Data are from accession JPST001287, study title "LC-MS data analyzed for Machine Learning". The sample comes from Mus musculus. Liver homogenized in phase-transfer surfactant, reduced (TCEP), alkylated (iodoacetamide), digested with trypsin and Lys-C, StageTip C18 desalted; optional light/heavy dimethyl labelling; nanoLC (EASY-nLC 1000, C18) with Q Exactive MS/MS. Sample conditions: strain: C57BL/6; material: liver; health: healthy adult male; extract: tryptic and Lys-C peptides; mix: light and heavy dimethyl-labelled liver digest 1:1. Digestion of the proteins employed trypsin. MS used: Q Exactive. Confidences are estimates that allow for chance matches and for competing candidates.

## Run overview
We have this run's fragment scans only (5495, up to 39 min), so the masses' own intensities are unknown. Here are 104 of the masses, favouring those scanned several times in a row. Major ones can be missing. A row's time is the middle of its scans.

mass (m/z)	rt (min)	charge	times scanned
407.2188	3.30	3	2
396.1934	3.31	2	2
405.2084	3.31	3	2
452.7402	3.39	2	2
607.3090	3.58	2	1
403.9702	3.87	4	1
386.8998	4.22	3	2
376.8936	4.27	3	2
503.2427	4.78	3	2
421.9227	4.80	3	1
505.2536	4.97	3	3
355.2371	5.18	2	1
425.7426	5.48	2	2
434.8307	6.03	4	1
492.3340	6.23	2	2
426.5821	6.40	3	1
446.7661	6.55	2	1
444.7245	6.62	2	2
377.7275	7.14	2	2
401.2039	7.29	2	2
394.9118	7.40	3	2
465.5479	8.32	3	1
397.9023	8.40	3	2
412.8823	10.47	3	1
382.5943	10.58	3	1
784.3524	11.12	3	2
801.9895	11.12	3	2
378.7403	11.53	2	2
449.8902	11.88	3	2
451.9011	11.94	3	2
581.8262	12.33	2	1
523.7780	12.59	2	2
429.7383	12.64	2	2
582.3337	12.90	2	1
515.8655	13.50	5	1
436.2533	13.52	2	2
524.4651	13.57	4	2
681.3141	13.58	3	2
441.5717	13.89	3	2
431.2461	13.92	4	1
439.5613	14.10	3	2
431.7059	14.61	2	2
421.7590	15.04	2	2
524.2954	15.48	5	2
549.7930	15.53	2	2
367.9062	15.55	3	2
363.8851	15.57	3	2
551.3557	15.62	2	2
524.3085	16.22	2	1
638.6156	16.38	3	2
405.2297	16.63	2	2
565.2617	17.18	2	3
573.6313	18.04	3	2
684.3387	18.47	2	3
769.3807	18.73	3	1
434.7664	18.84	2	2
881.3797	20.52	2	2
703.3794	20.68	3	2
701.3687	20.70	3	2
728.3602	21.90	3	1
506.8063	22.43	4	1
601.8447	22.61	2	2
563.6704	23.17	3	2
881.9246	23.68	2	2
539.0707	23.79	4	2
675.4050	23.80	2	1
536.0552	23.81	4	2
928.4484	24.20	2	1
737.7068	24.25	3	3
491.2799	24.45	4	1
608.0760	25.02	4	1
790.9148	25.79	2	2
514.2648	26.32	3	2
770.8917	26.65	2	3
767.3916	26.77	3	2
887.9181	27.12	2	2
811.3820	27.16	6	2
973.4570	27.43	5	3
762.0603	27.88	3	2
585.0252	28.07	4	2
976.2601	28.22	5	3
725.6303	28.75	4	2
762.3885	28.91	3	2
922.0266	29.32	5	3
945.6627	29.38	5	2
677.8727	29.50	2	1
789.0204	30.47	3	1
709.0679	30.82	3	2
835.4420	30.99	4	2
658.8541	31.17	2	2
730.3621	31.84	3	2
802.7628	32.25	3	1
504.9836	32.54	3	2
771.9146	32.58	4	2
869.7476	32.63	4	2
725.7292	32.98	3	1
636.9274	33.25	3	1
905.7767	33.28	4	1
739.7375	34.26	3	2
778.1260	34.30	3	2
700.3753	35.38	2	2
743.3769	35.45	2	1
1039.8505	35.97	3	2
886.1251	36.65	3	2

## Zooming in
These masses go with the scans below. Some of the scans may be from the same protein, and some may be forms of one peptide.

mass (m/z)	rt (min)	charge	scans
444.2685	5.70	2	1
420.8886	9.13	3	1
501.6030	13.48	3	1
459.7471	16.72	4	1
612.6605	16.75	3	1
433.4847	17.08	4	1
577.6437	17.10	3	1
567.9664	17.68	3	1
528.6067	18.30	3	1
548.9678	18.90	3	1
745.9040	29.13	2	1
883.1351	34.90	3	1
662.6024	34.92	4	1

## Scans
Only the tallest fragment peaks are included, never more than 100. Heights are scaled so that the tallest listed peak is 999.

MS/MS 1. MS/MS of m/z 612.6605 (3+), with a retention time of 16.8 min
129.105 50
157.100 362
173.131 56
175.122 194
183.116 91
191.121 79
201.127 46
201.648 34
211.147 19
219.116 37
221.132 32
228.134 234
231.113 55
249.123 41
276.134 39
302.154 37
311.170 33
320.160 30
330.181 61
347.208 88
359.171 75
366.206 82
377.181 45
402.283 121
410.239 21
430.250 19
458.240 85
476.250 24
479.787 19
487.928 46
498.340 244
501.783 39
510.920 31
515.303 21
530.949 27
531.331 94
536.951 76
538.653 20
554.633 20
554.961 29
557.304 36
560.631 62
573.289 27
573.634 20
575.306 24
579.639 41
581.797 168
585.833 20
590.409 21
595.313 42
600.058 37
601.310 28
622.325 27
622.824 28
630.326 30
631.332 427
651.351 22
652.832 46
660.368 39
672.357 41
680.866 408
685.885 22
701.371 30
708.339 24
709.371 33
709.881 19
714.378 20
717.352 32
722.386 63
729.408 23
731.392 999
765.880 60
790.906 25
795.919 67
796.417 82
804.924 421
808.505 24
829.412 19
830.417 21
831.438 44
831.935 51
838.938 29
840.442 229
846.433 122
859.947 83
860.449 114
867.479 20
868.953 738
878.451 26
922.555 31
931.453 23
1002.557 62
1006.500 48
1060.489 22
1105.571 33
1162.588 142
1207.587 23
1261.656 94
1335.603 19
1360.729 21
Peptide call: VGAFTVVC[Carbamidomethyl]K[Dimethyl]DAEEAK[Dimethyl]R
Assignment confidence: 90%
Peak labels:
ion	m/z
a2	129.11
b2	157.10
b3	228.13
int. FT-H2O	231.11
int. FT	249.12
int. GAF	276.13
int. AFT	320.16
y6^2	366.21
int. GAFT	377.18
y3	402.28
b5-H2O	458.24
b5	476.25
y8^2	501.78
int. VVC[Carbamidomethyl]K[Dimethyl]	515.30
y13^3	536.95
b6-H2O	557.30
y14^3	560.63
y9-NH3^2	573.29
y15^3	579.64
y9^2	581.80
y10-H2O^2	622.33
y10-NH3^2	622.82
y10^2	631.33
y5	660.37
y11-NH3^2	672.36
y11^2	680.87
y6-NH3	714.38
y12-H2O^2	722.39
y13-H2O^2	795.92
y13-NH3^2	796.42
y13^2	804.92
y7-NH3	829.41
b15^2	831.44
y14-NH3^2	831.94
y14^2	840.44
y7	846.43
y15-H2O^2	859.95
y15-NH3^2	860.45
y15^2	868.95
y8	1002.56
b10	1105.57
y9	1162.59
y10	1261.66
y11	1360.73

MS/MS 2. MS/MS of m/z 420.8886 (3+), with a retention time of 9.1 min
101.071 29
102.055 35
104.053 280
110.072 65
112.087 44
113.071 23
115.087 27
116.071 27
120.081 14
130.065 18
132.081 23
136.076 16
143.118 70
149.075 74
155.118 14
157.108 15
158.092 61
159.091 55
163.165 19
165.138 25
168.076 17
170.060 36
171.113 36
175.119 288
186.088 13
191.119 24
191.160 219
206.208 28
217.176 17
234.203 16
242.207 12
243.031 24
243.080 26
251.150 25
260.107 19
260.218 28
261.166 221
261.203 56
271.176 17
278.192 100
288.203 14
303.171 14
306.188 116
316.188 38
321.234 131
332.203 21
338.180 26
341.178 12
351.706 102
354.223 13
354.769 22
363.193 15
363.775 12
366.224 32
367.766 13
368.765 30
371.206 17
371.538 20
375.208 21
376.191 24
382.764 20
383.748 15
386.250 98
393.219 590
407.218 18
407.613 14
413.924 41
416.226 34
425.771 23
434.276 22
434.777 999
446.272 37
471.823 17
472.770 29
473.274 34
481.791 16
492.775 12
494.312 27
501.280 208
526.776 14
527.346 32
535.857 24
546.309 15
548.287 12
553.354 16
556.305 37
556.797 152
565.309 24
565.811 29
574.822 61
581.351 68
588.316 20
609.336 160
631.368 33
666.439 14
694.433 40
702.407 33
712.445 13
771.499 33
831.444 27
Peptide call: MQGLEAHK[Dimethyl]YR
Assignment confidence: 90%
Peak labels:
ion	m/z
immonium Q	101.07
immonium E	102.06
immonium M	104.05
immonium H	110.07
immonium R-NH3	112.09
immonium Y	136.08
y1-H2O	157.11
y1-NH3	158.09
y1	175.12
b2-NH3	243.08
b2	260.11
y4^2	316.19
y2	338.18
y5^2	351.71
y6-H2O^2	407.22
y6^2	416.23
y7^2	472.77
y7^2 isotope	473.27
y3	494.31
y8^2	501.28
y9-H2O^2	556.31
y9-NH3^2	556.80
y9^2	565.31
y9^2 isotope	565.81
y4	631.37
y5	702.41
y6	831.44

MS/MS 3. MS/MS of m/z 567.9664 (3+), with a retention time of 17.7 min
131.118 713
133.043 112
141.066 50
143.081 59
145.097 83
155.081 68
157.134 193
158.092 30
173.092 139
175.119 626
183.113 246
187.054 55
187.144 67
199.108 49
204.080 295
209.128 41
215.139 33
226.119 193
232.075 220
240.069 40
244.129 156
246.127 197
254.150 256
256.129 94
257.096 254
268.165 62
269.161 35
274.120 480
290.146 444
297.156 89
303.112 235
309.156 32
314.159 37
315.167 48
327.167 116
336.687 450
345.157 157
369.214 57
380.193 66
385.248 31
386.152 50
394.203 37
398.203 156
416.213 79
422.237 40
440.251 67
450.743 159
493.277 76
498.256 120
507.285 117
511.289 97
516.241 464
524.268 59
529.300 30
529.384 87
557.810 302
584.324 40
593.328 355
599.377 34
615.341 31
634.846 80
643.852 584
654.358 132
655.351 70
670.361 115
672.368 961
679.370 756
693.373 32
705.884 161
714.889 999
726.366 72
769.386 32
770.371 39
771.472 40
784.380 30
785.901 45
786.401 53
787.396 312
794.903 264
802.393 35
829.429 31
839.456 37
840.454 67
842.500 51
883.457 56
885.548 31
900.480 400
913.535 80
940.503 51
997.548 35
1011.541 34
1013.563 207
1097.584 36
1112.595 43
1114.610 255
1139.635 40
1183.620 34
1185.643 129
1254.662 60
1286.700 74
Peptide call: LC[Carbamidomethyl]AATATILDK[Dimethyl]PEDR
Assignment confidence: 90%
Peak labels:
ion	m/z
immonium C(cam)	133.04
int. AA	143.08
int. AT-CO	145.10
int. AT-H2O	155.08
y1-NH3	158.09
int. AT	173.09
y1	175.12
int. TI-CO	187.14
int. C[Carbamidomethyl]A-CO	204.08
int. TI	215.14
int. AAT-H2O	226.12
int. C[Carbamidomethyl]A	232.08
int. AAT	244.13
a2	246.13
b2	274.12
y2	290.15
int. C[Carbamidomethyl]AA	303.11
int. AATA	315.17
y5^2	336.69
b3	345.16
int. DK[Dimethyl]P	369.21
int. LDK[Dimethyl]	385.25
y6^2	394.20
y7^2	450.74
int. DK[Dimethyl]PE	498.26
y8^2	507.29
y4	516.24
y9^2	557.81
y10-H2O^2	584.32
y10^2	593.33
y11-H2O^2	634.85
y11^2	643.85
y5-H2O	654.36
y12-H2O^2	670.36
y5	672.37
y12^2	679.37
y13-H2O^2	705.88
y13^2	714.89
y6-H2O	769.39
y6-NH3	770.37
y14-H2O^2	785.90
y14-H2O^2 isotope	786.40
y6	787.40
y14^2	794.90
y7-NH3	883.46
y7	900.48
y8	1013.56
y9-NH3	1097.58
y9	1114.61
y10	1185.64
y11	1286.70

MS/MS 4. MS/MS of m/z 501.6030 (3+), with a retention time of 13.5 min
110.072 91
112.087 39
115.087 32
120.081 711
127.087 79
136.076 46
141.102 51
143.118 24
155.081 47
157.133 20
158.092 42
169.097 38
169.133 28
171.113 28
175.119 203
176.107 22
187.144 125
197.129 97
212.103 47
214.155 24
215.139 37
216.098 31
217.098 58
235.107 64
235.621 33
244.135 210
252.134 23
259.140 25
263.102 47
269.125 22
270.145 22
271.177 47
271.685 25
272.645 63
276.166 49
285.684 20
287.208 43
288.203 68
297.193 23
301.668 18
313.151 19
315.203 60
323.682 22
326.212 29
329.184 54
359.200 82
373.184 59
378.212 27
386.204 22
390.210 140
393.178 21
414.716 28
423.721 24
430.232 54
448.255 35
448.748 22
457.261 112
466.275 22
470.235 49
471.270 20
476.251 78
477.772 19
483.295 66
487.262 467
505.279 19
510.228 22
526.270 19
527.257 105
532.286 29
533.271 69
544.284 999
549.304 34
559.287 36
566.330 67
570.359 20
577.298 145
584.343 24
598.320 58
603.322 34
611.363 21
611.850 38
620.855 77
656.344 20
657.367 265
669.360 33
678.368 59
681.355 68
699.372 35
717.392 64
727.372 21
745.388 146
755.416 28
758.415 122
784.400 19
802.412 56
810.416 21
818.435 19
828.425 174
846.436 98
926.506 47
Peptide call: FDGK[Dimethyl]TPATLGPNTR
Assignment confidence: 85%
Peak labels:
ion	m/z
immonium R-NH3	112.09
immonium F	120.08
int. GP-CO	127.09
int. PA-CO	141.10
int. LG-CO	143.12
int. GP	155.08
y1-NH3	158.09
int. PA	169.10
int. LG	171.11
y1	175.12
int. TL-CO	187.14
int. TL-H2O	197.13
int. PN	212.10
int. GK[Dimethyl]	214.16
int. TL	215.14
int. NT	216.10
a2	235.11
y4-NH3^2	235.62
y4^2	244.14
int. TPA-H2O	252.13
y2-NH3	259.14
b2	263.10
int. GPN	269.13
int. TPA	270.15
y5^2	272.65
y2	276.17
int. GK[Dimethyl]T-H2O	297.19
int. PNT	313.15
int. GK[Dimethyl]T	315.20
y6^2	329.18
y3-NH3	373.18
y3	390.21
b8-H2O^2	414.72
b8^2	423.72
int. DGK[Dimethyl]T	430.23
a4	448.26
y4-NH3	470.24
b4	476.25
y4	487.26
y10-H2O^2	505.28
y5-H2O	526.27
y5-NH3	527.26
y5	544.28
a5	549.30
b5-H2O	559.29
b5	577.30
y12-H2O^2	611.85
y12^2	620.86
b6-H2O	656.34
y6	657.37
y13-H2O^2	669.36
y13^2	678.37
a7	717.39
b7-H2O	727.37
b7	745.39
y7	758.42
a8	818.44
b8-H2O	828.43
b8	846.44
y9	926.51

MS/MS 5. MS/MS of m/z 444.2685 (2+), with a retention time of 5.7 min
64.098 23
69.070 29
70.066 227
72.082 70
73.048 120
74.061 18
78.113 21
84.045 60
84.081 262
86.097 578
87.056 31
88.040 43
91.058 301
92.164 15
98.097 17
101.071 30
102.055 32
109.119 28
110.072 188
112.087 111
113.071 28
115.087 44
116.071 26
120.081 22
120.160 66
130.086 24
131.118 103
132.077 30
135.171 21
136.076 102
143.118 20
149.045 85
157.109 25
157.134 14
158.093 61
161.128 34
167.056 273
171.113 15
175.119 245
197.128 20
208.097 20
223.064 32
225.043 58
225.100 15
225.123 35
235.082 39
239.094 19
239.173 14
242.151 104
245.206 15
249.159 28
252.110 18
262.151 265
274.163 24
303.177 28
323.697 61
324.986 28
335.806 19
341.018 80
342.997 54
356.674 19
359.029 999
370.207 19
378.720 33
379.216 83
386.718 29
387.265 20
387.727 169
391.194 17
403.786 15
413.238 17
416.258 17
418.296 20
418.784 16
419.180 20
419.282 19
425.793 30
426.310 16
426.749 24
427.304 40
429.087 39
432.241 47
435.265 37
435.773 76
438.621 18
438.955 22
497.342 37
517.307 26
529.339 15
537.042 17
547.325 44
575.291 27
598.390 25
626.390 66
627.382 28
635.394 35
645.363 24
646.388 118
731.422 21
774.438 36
Peptide call: IQVK[Dimethyl]ESR
Assignment confidence: 90%
Peak labels:
ion	m/z
immonium V	72.08
immonium E-H2O	84.05
immonium L/I	86.10
immonium Q	101.07
immonium E	102.06
immonium R-NH3	112.09
y1-H2O	157.11
y1-NH3	158.09
y1	175.12
b2-NH3	225.12
b2	242.15
y2	262.15
y4^2	274.16
y5^2	323.70
y6-H2O^2	378.72
y6-NH3^2	379.22
y6^2	387.73
y3	391.19
prec-H2O^2	435.27
b4	497.34
y4	547.33
a5	598.39
b5	626.39
y5	646.39
y6	774.44

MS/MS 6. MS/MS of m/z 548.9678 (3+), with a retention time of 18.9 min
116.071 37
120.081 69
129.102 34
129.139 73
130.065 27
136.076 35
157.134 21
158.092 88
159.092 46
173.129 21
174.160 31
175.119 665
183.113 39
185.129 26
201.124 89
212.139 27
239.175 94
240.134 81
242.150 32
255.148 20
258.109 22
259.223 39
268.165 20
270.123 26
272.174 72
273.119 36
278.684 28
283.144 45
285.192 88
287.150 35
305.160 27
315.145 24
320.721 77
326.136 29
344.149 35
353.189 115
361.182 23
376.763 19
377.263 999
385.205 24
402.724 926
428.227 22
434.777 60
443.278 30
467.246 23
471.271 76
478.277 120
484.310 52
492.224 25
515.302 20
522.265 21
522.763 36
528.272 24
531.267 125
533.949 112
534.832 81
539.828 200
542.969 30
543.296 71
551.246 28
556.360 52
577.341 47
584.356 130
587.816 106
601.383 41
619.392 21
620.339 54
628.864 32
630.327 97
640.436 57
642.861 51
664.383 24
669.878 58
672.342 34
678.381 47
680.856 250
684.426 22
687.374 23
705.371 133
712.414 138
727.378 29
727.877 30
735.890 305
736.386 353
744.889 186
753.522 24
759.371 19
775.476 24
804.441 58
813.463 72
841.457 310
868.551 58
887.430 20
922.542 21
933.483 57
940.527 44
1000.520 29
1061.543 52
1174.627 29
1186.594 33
Peptide call: K[Dimethyl]QWLQEVK[Dimethyl]GMADR
Assignment confidence: 90%
Peak labels:
ion	m/z
a1	129.14
y1-NH3	158.09
immonium W	159.09
y1	175.12
int. LQ	242.15
int. QE	258.11
b2-NH3	268.17
y2-NH3	273.12
b2	285.19
int. QW-CO	287.15
int. QW	315.15
y6^2	353.19
y3	361.18
y7^2	402.72
int. QWL	428.23
a3	443.28
y8^2	467.25
b3	471.27
y4	492.22
y9-H2O^2	522.27
y9-NH3^2	522.76
b8-H2O^2	539.83
prec-H2O^3	542.97
prec-NH3^3	543.30
a4	556.36
b9^2	577.34
b4	584.36
y10^2	587.82
b10^2	642.86
y11-NH3^2	672.34
b11^2	678.38
y11^2	680.86
y6	705.37
b5	712.41
b12-NH3^2	727.38
b12-NH3^2 isotope	727.88
b12^2	735.89
b12^2 isotope	736.39
y12^2	744.89
y7	804.44
a6	813.46
b6	841.46
y8	933.48
b7	940.53
y9	1061.54
y10	1174.63

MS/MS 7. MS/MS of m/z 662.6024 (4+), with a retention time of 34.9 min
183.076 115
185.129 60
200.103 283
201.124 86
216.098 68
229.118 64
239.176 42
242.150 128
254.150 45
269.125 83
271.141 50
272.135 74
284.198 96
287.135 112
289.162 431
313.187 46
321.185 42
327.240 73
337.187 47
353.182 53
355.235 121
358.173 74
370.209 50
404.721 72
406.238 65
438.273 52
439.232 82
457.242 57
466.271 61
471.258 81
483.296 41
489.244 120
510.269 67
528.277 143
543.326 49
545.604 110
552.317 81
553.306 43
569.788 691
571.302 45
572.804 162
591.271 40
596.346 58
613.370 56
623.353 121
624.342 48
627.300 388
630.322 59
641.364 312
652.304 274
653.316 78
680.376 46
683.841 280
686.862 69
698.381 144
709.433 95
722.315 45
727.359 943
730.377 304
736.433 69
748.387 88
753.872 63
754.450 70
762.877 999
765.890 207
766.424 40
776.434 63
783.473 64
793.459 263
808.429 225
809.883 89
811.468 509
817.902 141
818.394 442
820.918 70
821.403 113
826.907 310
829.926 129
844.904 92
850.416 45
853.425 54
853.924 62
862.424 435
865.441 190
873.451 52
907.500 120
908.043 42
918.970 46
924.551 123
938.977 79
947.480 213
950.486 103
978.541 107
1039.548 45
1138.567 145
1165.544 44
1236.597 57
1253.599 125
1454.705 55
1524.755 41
Peptide call: IGIASQALGIAQASLDC[Carbamidomethyl]AVK[Dimethyl]YAENR
Assignment confidence: 90%
Peak labels:
ion	m/z
int. IA	185.13
int. QA	200.10
int. SL	201.12
int. SQ	216.10
int. LD	229.12
int. GIA	242.15
int. ASQ-H2O	269.13
int. AQA	271.14
y2-NH3	272.14
b3	284.20
int. ASQ	287.14
y2	289.16
int. QAL	313.19
a4	327.24
b4	355.24
int. ASQA	358.17
int. QALG	370.21
y6^2	404.72
y4	489.24
b6-H2O	552.32
y9^2	569.79
a7	613.37
b7-H2O	623.35
b7-NH3	624.34
y10^2	627.30
b7	641.36
y5	652.30
y11^2	683.84
y12^2	727.36
b8-H2O	736.43
y13-H2O^2	753.87
b8	754.45
y13^2	762.88
a9	783.47
b9-H2O	793.46
y6	808.43
b9	811.47
y14-H2O^2	817.90
y14-NH3^2	818.39
y14^2	826.91
y15-H2O^2	853.43
y15-H2O^2 isotope	853.92
y15^2	862.42
y7	907.50
y16^2	918.97
b10	924.55
y17^2	947.48
y8	978.54
y19^2	1039.55
y9	1138.57
y10	1253.60
y13	1524.76

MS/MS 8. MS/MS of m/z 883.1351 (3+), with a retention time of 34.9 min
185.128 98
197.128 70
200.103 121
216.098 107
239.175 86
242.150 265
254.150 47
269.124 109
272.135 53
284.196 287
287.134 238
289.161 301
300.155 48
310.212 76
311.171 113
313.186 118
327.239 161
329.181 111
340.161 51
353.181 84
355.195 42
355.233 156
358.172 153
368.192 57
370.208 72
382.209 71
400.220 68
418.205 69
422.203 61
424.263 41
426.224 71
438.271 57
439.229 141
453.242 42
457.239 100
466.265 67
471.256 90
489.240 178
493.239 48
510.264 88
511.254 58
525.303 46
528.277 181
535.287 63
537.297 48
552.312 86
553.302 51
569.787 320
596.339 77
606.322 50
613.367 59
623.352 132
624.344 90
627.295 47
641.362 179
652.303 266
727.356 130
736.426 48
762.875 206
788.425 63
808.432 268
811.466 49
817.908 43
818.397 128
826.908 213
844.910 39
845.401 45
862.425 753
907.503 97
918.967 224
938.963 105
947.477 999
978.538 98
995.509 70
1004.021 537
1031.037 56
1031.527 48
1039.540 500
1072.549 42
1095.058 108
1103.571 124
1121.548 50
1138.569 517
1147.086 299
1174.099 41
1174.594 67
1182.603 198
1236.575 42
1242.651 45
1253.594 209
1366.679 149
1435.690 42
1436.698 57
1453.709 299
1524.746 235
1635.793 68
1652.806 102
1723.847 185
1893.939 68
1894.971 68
The same neutral mass as scan 7, at another charge and at about the same time. Shared peaks include scan 7's y12^2, y13, y13^2, y14^2, y15^2, y16^2, y17^2 and y19^2.
Peptide call: IGIASQALGIAQASLDC[Carbamidomethyl]AVK[Dimethyl]YAENR
Assignment confidence: 90%
Peak labels:
ion	m/z
int. IA	185.13
int. QA	200.10
int. SQ	216.10
int. GIA	242.15
int. ASQ-H2O	269.12
y2-NH3	272.14
b3	284.20
int. ASQ	287.13
y2	289.16
int. QAL	313.19
a4	327.24
int. GIAS	329.18
b4	355.23
int. ASQA	358.17
int. QALG	370.21
int. IASQ	400.22
y3	418.21
y4	489.24
b6-H2O	552.31
b6-NH3	553.30
y9^2	569.79
a7	613.37
b7-H2O	623.35
y10^2	627.30
b7	641.36
y5	652.30
y12^2	727.36
y13^2	762.88
y6	808.43
b9	811.47
y14-H2O^2	817.91
y14-NH3^2	818.40
y14^2	826.91
y15^2	862.43
y7	907.50
y16^2	918.97
y17-NH3^2	938.96
y17^2	947.48
y8	978.54
y18-NH3^2	995.51
y18^2	1004.02
y19^2	1039.54
y20-NH3^2	1095.06
y20^2	1103.57
y9-NH3	1121.55
y9	1138.57
y21^2	1147.09
y22-NH3^2	1174.10
y22-NH3^2 isotope	1174.59
y22^2	1182.60
y10-NH3	1236.58
y10	1253.59
y11	1366.68
y12-H2O	1435.69
y12-H2O isotope	1436.70
y12	1453.71
y13	1524.75
y14-NH3	1635.79
y14	1652.81
y15	1723.85
y17	1893.94

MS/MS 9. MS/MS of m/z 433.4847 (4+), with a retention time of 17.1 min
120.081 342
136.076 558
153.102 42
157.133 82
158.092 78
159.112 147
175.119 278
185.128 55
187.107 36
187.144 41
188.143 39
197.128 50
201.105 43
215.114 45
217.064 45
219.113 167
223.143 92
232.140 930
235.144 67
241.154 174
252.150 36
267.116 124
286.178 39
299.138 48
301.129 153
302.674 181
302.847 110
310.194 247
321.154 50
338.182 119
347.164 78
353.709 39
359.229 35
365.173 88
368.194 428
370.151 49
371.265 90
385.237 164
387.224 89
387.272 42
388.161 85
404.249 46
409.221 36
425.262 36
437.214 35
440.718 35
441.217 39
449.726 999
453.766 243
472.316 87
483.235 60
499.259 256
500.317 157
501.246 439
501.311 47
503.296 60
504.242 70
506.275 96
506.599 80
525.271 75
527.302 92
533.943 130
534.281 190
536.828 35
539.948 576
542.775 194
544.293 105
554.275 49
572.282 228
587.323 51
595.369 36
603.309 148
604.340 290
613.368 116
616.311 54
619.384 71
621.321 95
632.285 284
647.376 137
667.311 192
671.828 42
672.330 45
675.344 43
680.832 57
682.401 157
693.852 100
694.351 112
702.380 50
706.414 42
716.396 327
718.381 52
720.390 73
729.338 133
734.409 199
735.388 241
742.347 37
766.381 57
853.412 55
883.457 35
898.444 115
Peptide call: LTK[Dimethyl]EFSVYMTK[Dimethyl]DGR
Assignment confidence: 90%
Peak labels:
ion	m/z
immonium F	120.08
immonium Y	136.08
y1-NH3	158.09
int. SV-CO	159.11
y1	175.12
int. SV	187.11
a2	187.14
b2-H2O	197.13
y2-NH3	215.11
y2	232.14
y4^2	252.15
int. K[Dimethyl]E	286.18
y5^2	302.67
y3	347.16
y6^2	368.19
b3	371.27
int. TK[Dimethyl]E	387.22
y7-H2O^2	440.72
y7-NH3^2	441.22
y7^2	449.73
y8^2	499.26
y4	503.30
y13^3	539.95
y9^2	542.78
y5	604.34
y10^2	616.31
a5	619.38
b5	647.38
y11-H2O^2	671.83
y11-H2O^2 isotope	672.33
y11^2	680.83
a6	706.41
b6-H2O	716.40
b6	734.41
y6	735.39
y7	898.44

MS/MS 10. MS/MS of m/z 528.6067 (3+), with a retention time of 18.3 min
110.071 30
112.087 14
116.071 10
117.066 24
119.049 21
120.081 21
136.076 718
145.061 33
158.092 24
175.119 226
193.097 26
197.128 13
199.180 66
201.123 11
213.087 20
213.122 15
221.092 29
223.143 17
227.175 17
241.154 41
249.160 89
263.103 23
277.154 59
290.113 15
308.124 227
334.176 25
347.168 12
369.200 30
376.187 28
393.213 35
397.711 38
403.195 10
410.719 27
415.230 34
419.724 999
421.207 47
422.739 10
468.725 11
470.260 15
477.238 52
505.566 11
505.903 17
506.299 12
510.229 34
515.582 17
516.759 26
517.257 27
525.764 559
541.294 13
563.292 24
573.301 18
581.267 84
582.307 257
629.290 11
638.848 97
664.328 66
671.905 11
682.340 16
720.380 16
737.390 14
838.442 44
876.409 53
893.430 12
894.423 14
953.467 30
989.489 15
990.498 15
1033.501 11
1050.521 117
Peptide call: SGYLLPDTK[Dimethyl]AYGDR
Assignment confidence: 90%
Peak labels:
ion	m/z
immonium R-NH3	112.09
a2	117.07
immonium Y	136.08
b2	145.06
y1-NH3	158.09
y1	175.12
int. GY-CO	193.10
int. LL-CO	199.18
int. PD	213.09
int. GY	221.09
int. LL	227.18
int. YL-CO	249.16
int. YL	277.15
b3-H2O	290.11
b3	308.12
int. GYL	334.18
y3	347.17
y6^2	369.20
a4	393.21
b4-H2O	403.20
y7-H2O^2	410.72
y7^2	419.72
b4	421.21
y8-NH3^2	468.73
int. PDTK[Dimethyl]	470.26
y8^2	477.24
y4	510.23
y9-H2O^2	516.76
y9-H2O^2 isotope	517.26
y9^2	525.76
int. PDTK[Dimethyl]A	541.29
y10-H2O^2	573.30
y5	581.27
y10^2	582.31
y11^2	638.85
y12^2	720.38
y6	737.39
y7	838.44
y8	953.47
y9-NH3	1033.50
y9	1050.52

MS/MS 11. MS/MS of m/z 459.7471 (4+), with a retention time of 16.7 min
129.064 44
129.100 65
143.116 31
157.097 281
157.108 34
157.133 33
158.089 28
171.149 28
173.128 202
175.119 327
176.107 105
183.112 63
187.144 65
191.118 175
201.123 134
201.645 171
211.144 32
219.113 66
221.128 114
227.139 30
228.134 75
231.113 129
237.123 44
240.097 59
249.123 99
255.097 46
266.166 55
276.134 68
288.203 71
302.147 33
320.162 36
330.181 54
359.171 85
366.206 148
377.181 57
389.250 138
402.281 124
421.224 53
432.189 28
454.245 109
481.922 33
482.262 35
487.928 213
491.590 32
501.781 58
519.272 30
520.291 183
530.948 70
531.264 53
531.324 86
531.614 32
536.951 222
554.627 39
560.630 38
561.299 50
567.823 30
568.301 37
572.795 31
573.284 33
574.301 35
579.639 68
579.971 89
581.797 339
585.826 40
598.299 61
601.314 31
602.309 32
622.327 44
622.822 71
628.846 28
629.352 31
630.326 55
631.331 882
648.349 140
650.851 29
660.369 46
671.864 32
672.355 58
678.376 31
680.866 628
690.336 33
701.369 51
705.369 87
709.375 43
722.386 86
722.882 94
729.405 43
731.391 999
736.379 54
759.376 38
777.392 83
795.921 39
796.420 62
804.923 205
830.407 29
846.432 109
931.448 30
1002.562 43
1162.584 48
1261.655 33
The same neutral mass as scan 1, in a different charge state and at about the same time. Shared peaks include that scan's y9^2, y10, y10^2, y11^2, y13^2, y13^3, y14^3 and y15^3.
Peptide call: VGAFTVVC[Carbamidomethyl]K[Dimethyl]DAEEAK[Dimethyl]R
Assignment confidence: 90%
Peak labels:
ion	m/z
a2	129.10
b2	157.10
y1-H2O	157.11
y1-NH3	158.09
int. TV-CO	173.13
y1	175.12
int. TV-H2O	183.11
int. AF-CO	191.12
int. TV	201.12
y3^2	201.65
int. AF	219.11
int. FT-CO	221.13
b3	228.13
int. FT-H2O	231.11
int. FT	249.12
y4^2	266.17
int. GAF	276.13
int. AFT-H2O	302.15
int. AFT	320.16
y6^2	366.21
int. GAFT	377.18
y3	402.28
y10^3	421.22
int. C[Carbamidomethyl]K[Dimethyl]D	432.19
y11^3	454.25
y12^3	487.93
y8^2	501.78
y4	531.32
y13^3	536.95
b15^3	554.63
y14^3	560.63
y9-H2O^2	572.80
y9-NH3^2	573.28
y15^3	579.64
y15^3 isotope	579.97
y9^2	581.80
y10-H2O^2	622.33
y10-NH3^2	622.82
y10^2	631.33
y5	660.37
y11-H2O^2	671.86
y11-NH3^2	672.36
y11^2	680.87
y12-H2O^2	722.39
y12-NH3^2	722.88
y13-H2O^2	795.92
y13-H2O^2 isotope	796.42
y13^2	804.92
y7	846.43
y8	1002.56
y9	1162.58
y10	1261.66

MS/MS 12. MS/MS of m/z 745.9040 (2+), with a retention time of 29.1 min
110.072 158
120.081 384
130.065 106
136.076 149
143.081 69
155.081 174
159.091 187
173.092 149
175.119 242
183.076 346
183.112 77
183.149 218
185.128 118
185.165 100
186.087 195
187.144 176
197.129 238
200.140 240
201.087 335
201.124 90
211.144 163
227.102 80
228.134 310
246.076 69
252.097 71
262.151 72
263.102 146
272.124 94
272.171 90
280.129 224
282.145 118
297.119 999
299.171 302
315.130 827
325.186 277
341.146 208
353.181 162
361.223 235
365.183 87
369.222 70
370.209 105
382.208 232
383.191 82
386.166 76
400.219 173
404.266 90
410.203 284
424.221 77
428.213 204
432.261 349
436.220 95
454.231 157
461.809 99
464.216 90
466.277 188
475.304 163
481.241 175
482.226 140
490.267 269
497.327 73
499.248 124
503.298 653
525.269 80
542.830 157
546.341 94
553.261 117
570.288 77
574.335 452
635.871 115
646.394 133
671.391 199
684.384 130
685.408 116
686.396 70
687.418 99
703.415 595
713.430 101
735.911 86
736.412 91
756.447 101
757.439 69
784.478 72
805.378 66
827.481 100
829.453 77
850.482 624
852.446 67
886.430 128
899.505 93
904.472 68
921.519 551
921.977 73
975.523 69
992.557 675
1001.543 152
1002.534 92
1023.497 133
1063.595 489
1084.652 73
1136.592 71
Peptide call: EANLAAAFGK[Dimethyl]PINF
Assignment confidence: 90%
Peak labels:
ion	m/z
immonium F	120.08
int. AA	143.08
a2	173.09
b2-H2O	183.08
int. PI-CO	183.15
int. LA	185.13
int. AN	186.09
int. NL-CO	200.14
b2	201.09
int. PI	211.14
int. NL	228.13
y2-NH3	263.10
y2	280.13
b3-H2O	297.12
int. ANL	299.17
b3	315.13
int. PIN	325.19
int. FGK[Dimethyl]	361.22
int. ANLA	370.21
a4	400.22
b4-H2O	410.20
b4	428.21
int. AFGK[Dimethyl]	432.26
b5-H2O	481.24
b5-NH3	482.23
y4	490.27
b5	499.25
b6-NH3	553.26
b6	570.29
y5	646.39
y6	703.42
y7	850.48
y8	921.52
y9-NH3	975.52
y9	992.56
b10	1001.54
y10	1063.60

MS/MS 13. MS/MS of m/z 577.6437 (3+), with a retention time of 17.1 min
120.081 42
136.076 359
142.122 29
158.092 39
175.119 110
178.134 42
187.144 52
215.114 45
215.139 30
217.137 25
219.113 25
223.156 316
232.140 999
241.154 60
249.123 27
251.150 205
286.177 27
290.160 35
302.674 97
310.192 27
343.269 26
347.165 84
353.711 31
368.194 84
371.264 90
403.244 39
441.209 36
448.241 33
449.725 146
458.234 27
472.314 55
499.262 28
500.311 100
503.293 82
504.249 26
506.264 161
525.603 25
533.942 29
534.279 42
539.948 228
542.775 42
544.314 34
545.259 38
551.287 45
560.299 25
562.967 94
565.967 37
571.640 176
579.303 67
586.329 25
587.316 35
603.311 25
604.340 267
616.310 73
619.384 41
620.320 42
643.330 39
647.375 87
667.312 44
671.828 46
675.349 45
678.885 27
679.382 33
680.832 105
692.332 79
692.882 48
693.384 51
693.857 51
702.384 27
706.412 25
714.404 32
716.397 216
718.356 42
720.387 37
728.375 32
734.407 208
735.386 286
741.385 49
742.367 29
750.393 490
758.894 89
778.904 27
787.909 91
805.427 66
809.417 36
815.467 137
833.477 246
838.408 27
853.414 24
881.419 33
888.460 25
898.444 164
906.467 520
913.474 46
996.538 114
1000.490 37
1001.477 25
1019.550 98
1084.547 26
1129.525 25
The same neutral mass as scan 9, at another charge and at about the same time. Shared peaks include scan 9's y6^2, y7, y7^2, y8^2, y9^2, y10^2, y11^2 and y13^3.
Peptide call: LTK[Dimethyl]EFSVYMTK[Dimethyl]DGR
Assignment confidence: 90%
Peak labels:
ion	m/z
immonium F	120.08
immonium Y	136.08
y1-NH3	158.09
y1	175.12
a2	187.14
y2-NH3	215.11
b2	215.14
y2	232.14
int. K[Dimethyl]E	286.18
y5^2	302.67
a3	343.27
y3	347.17
y6^2	368.19
b3	371.26
y7-NH3^2	441.21
y7^2	449.73
a4	472.31
y8^2	499.26
b4	500.31
y4	503.29
int. MTK[Dimethyl]D	504.25
y12^3	506.26
y13^3	539.95
y9^2	542.78
prec-H2O^3	571.64
y5-H2O	586.33
y5-NH3	587.32
y5	604.34
y10^2	616.31
a5	619.38
b5	647.38
y11-H2O^2	671.83
y11^2	680.83
b11^2	692.88
b11^2 isotope	693.38
a6	706.41
b6-H2O	716.40
y6-NH3	718.36
b6	734.41
y6	735.39
b12-H2O^2	741.39
b12^2	750.39
y12^2	758.89
b13^2	778.90
y13^2	809.42
b7-H2O	815.47
b7	833.48
y7-NH3	881.42
y7	898.44
b8	996.54
y9	1084.55

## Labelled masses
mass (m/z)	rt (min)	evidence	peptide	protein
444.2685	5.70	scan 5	IQVK[Dimethyl]ESR	Baat
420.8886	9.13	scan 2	MQGLEAHK[Dimethyl]YR	Slc25a1
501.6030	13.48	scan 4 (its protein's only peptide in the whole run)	FDGK[Dimethyl]TPATLGPNTR	Ugt2b36 (rests on one peptide)
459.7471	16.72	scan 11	VGAFTVVC[Carbamidomethyl]K[Dimethyl]DAEEAK[Dimethyl]R	Got2
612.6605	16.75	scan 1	VGAFTVVC[Carbamidomethyl]K[Dimethyl]DAEEAK[Dimethyl]R	Got2
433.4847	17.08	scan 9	LTK[Dimethyl]EFSVYMTK[Dimethyl]DGR	Got2
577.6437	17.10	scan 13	LTK[Dimethyl]EFSVYMTK[Dimethyl]DGR	Got2
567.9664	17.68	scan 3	LC[Carbamidomethyl]AATATILDK[Dimethyl]PEDR	Ddt
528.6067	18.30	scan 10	SGYLLPDTK[Dimethyl]AYGDR	Hsp90b1
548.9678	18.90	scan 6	K[Dimethyl]QWLQEVK[Dimethyl]GMADR	Got2
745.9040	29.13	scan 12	EANLAAAFGK[Dimethyl]PINF	Dld
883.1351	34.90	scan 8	IGIASQALGIAQASLDC[Carbamidomethyl]AVK[Dimethyl]YAENR	Acads
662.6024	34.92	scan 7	IGIASQALGIAQASLDC[Carbamidomethyl]AVK[Dimethyl]YAENR	Acads

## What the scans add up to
- Scans 1, 6, 9, 11 and 13: 3 peptides of Aspartate aminotransferase, mitochondrial (Got2, P05202). These scans cover residues 288-303, 338-350 and 394-407 of its 430 residues.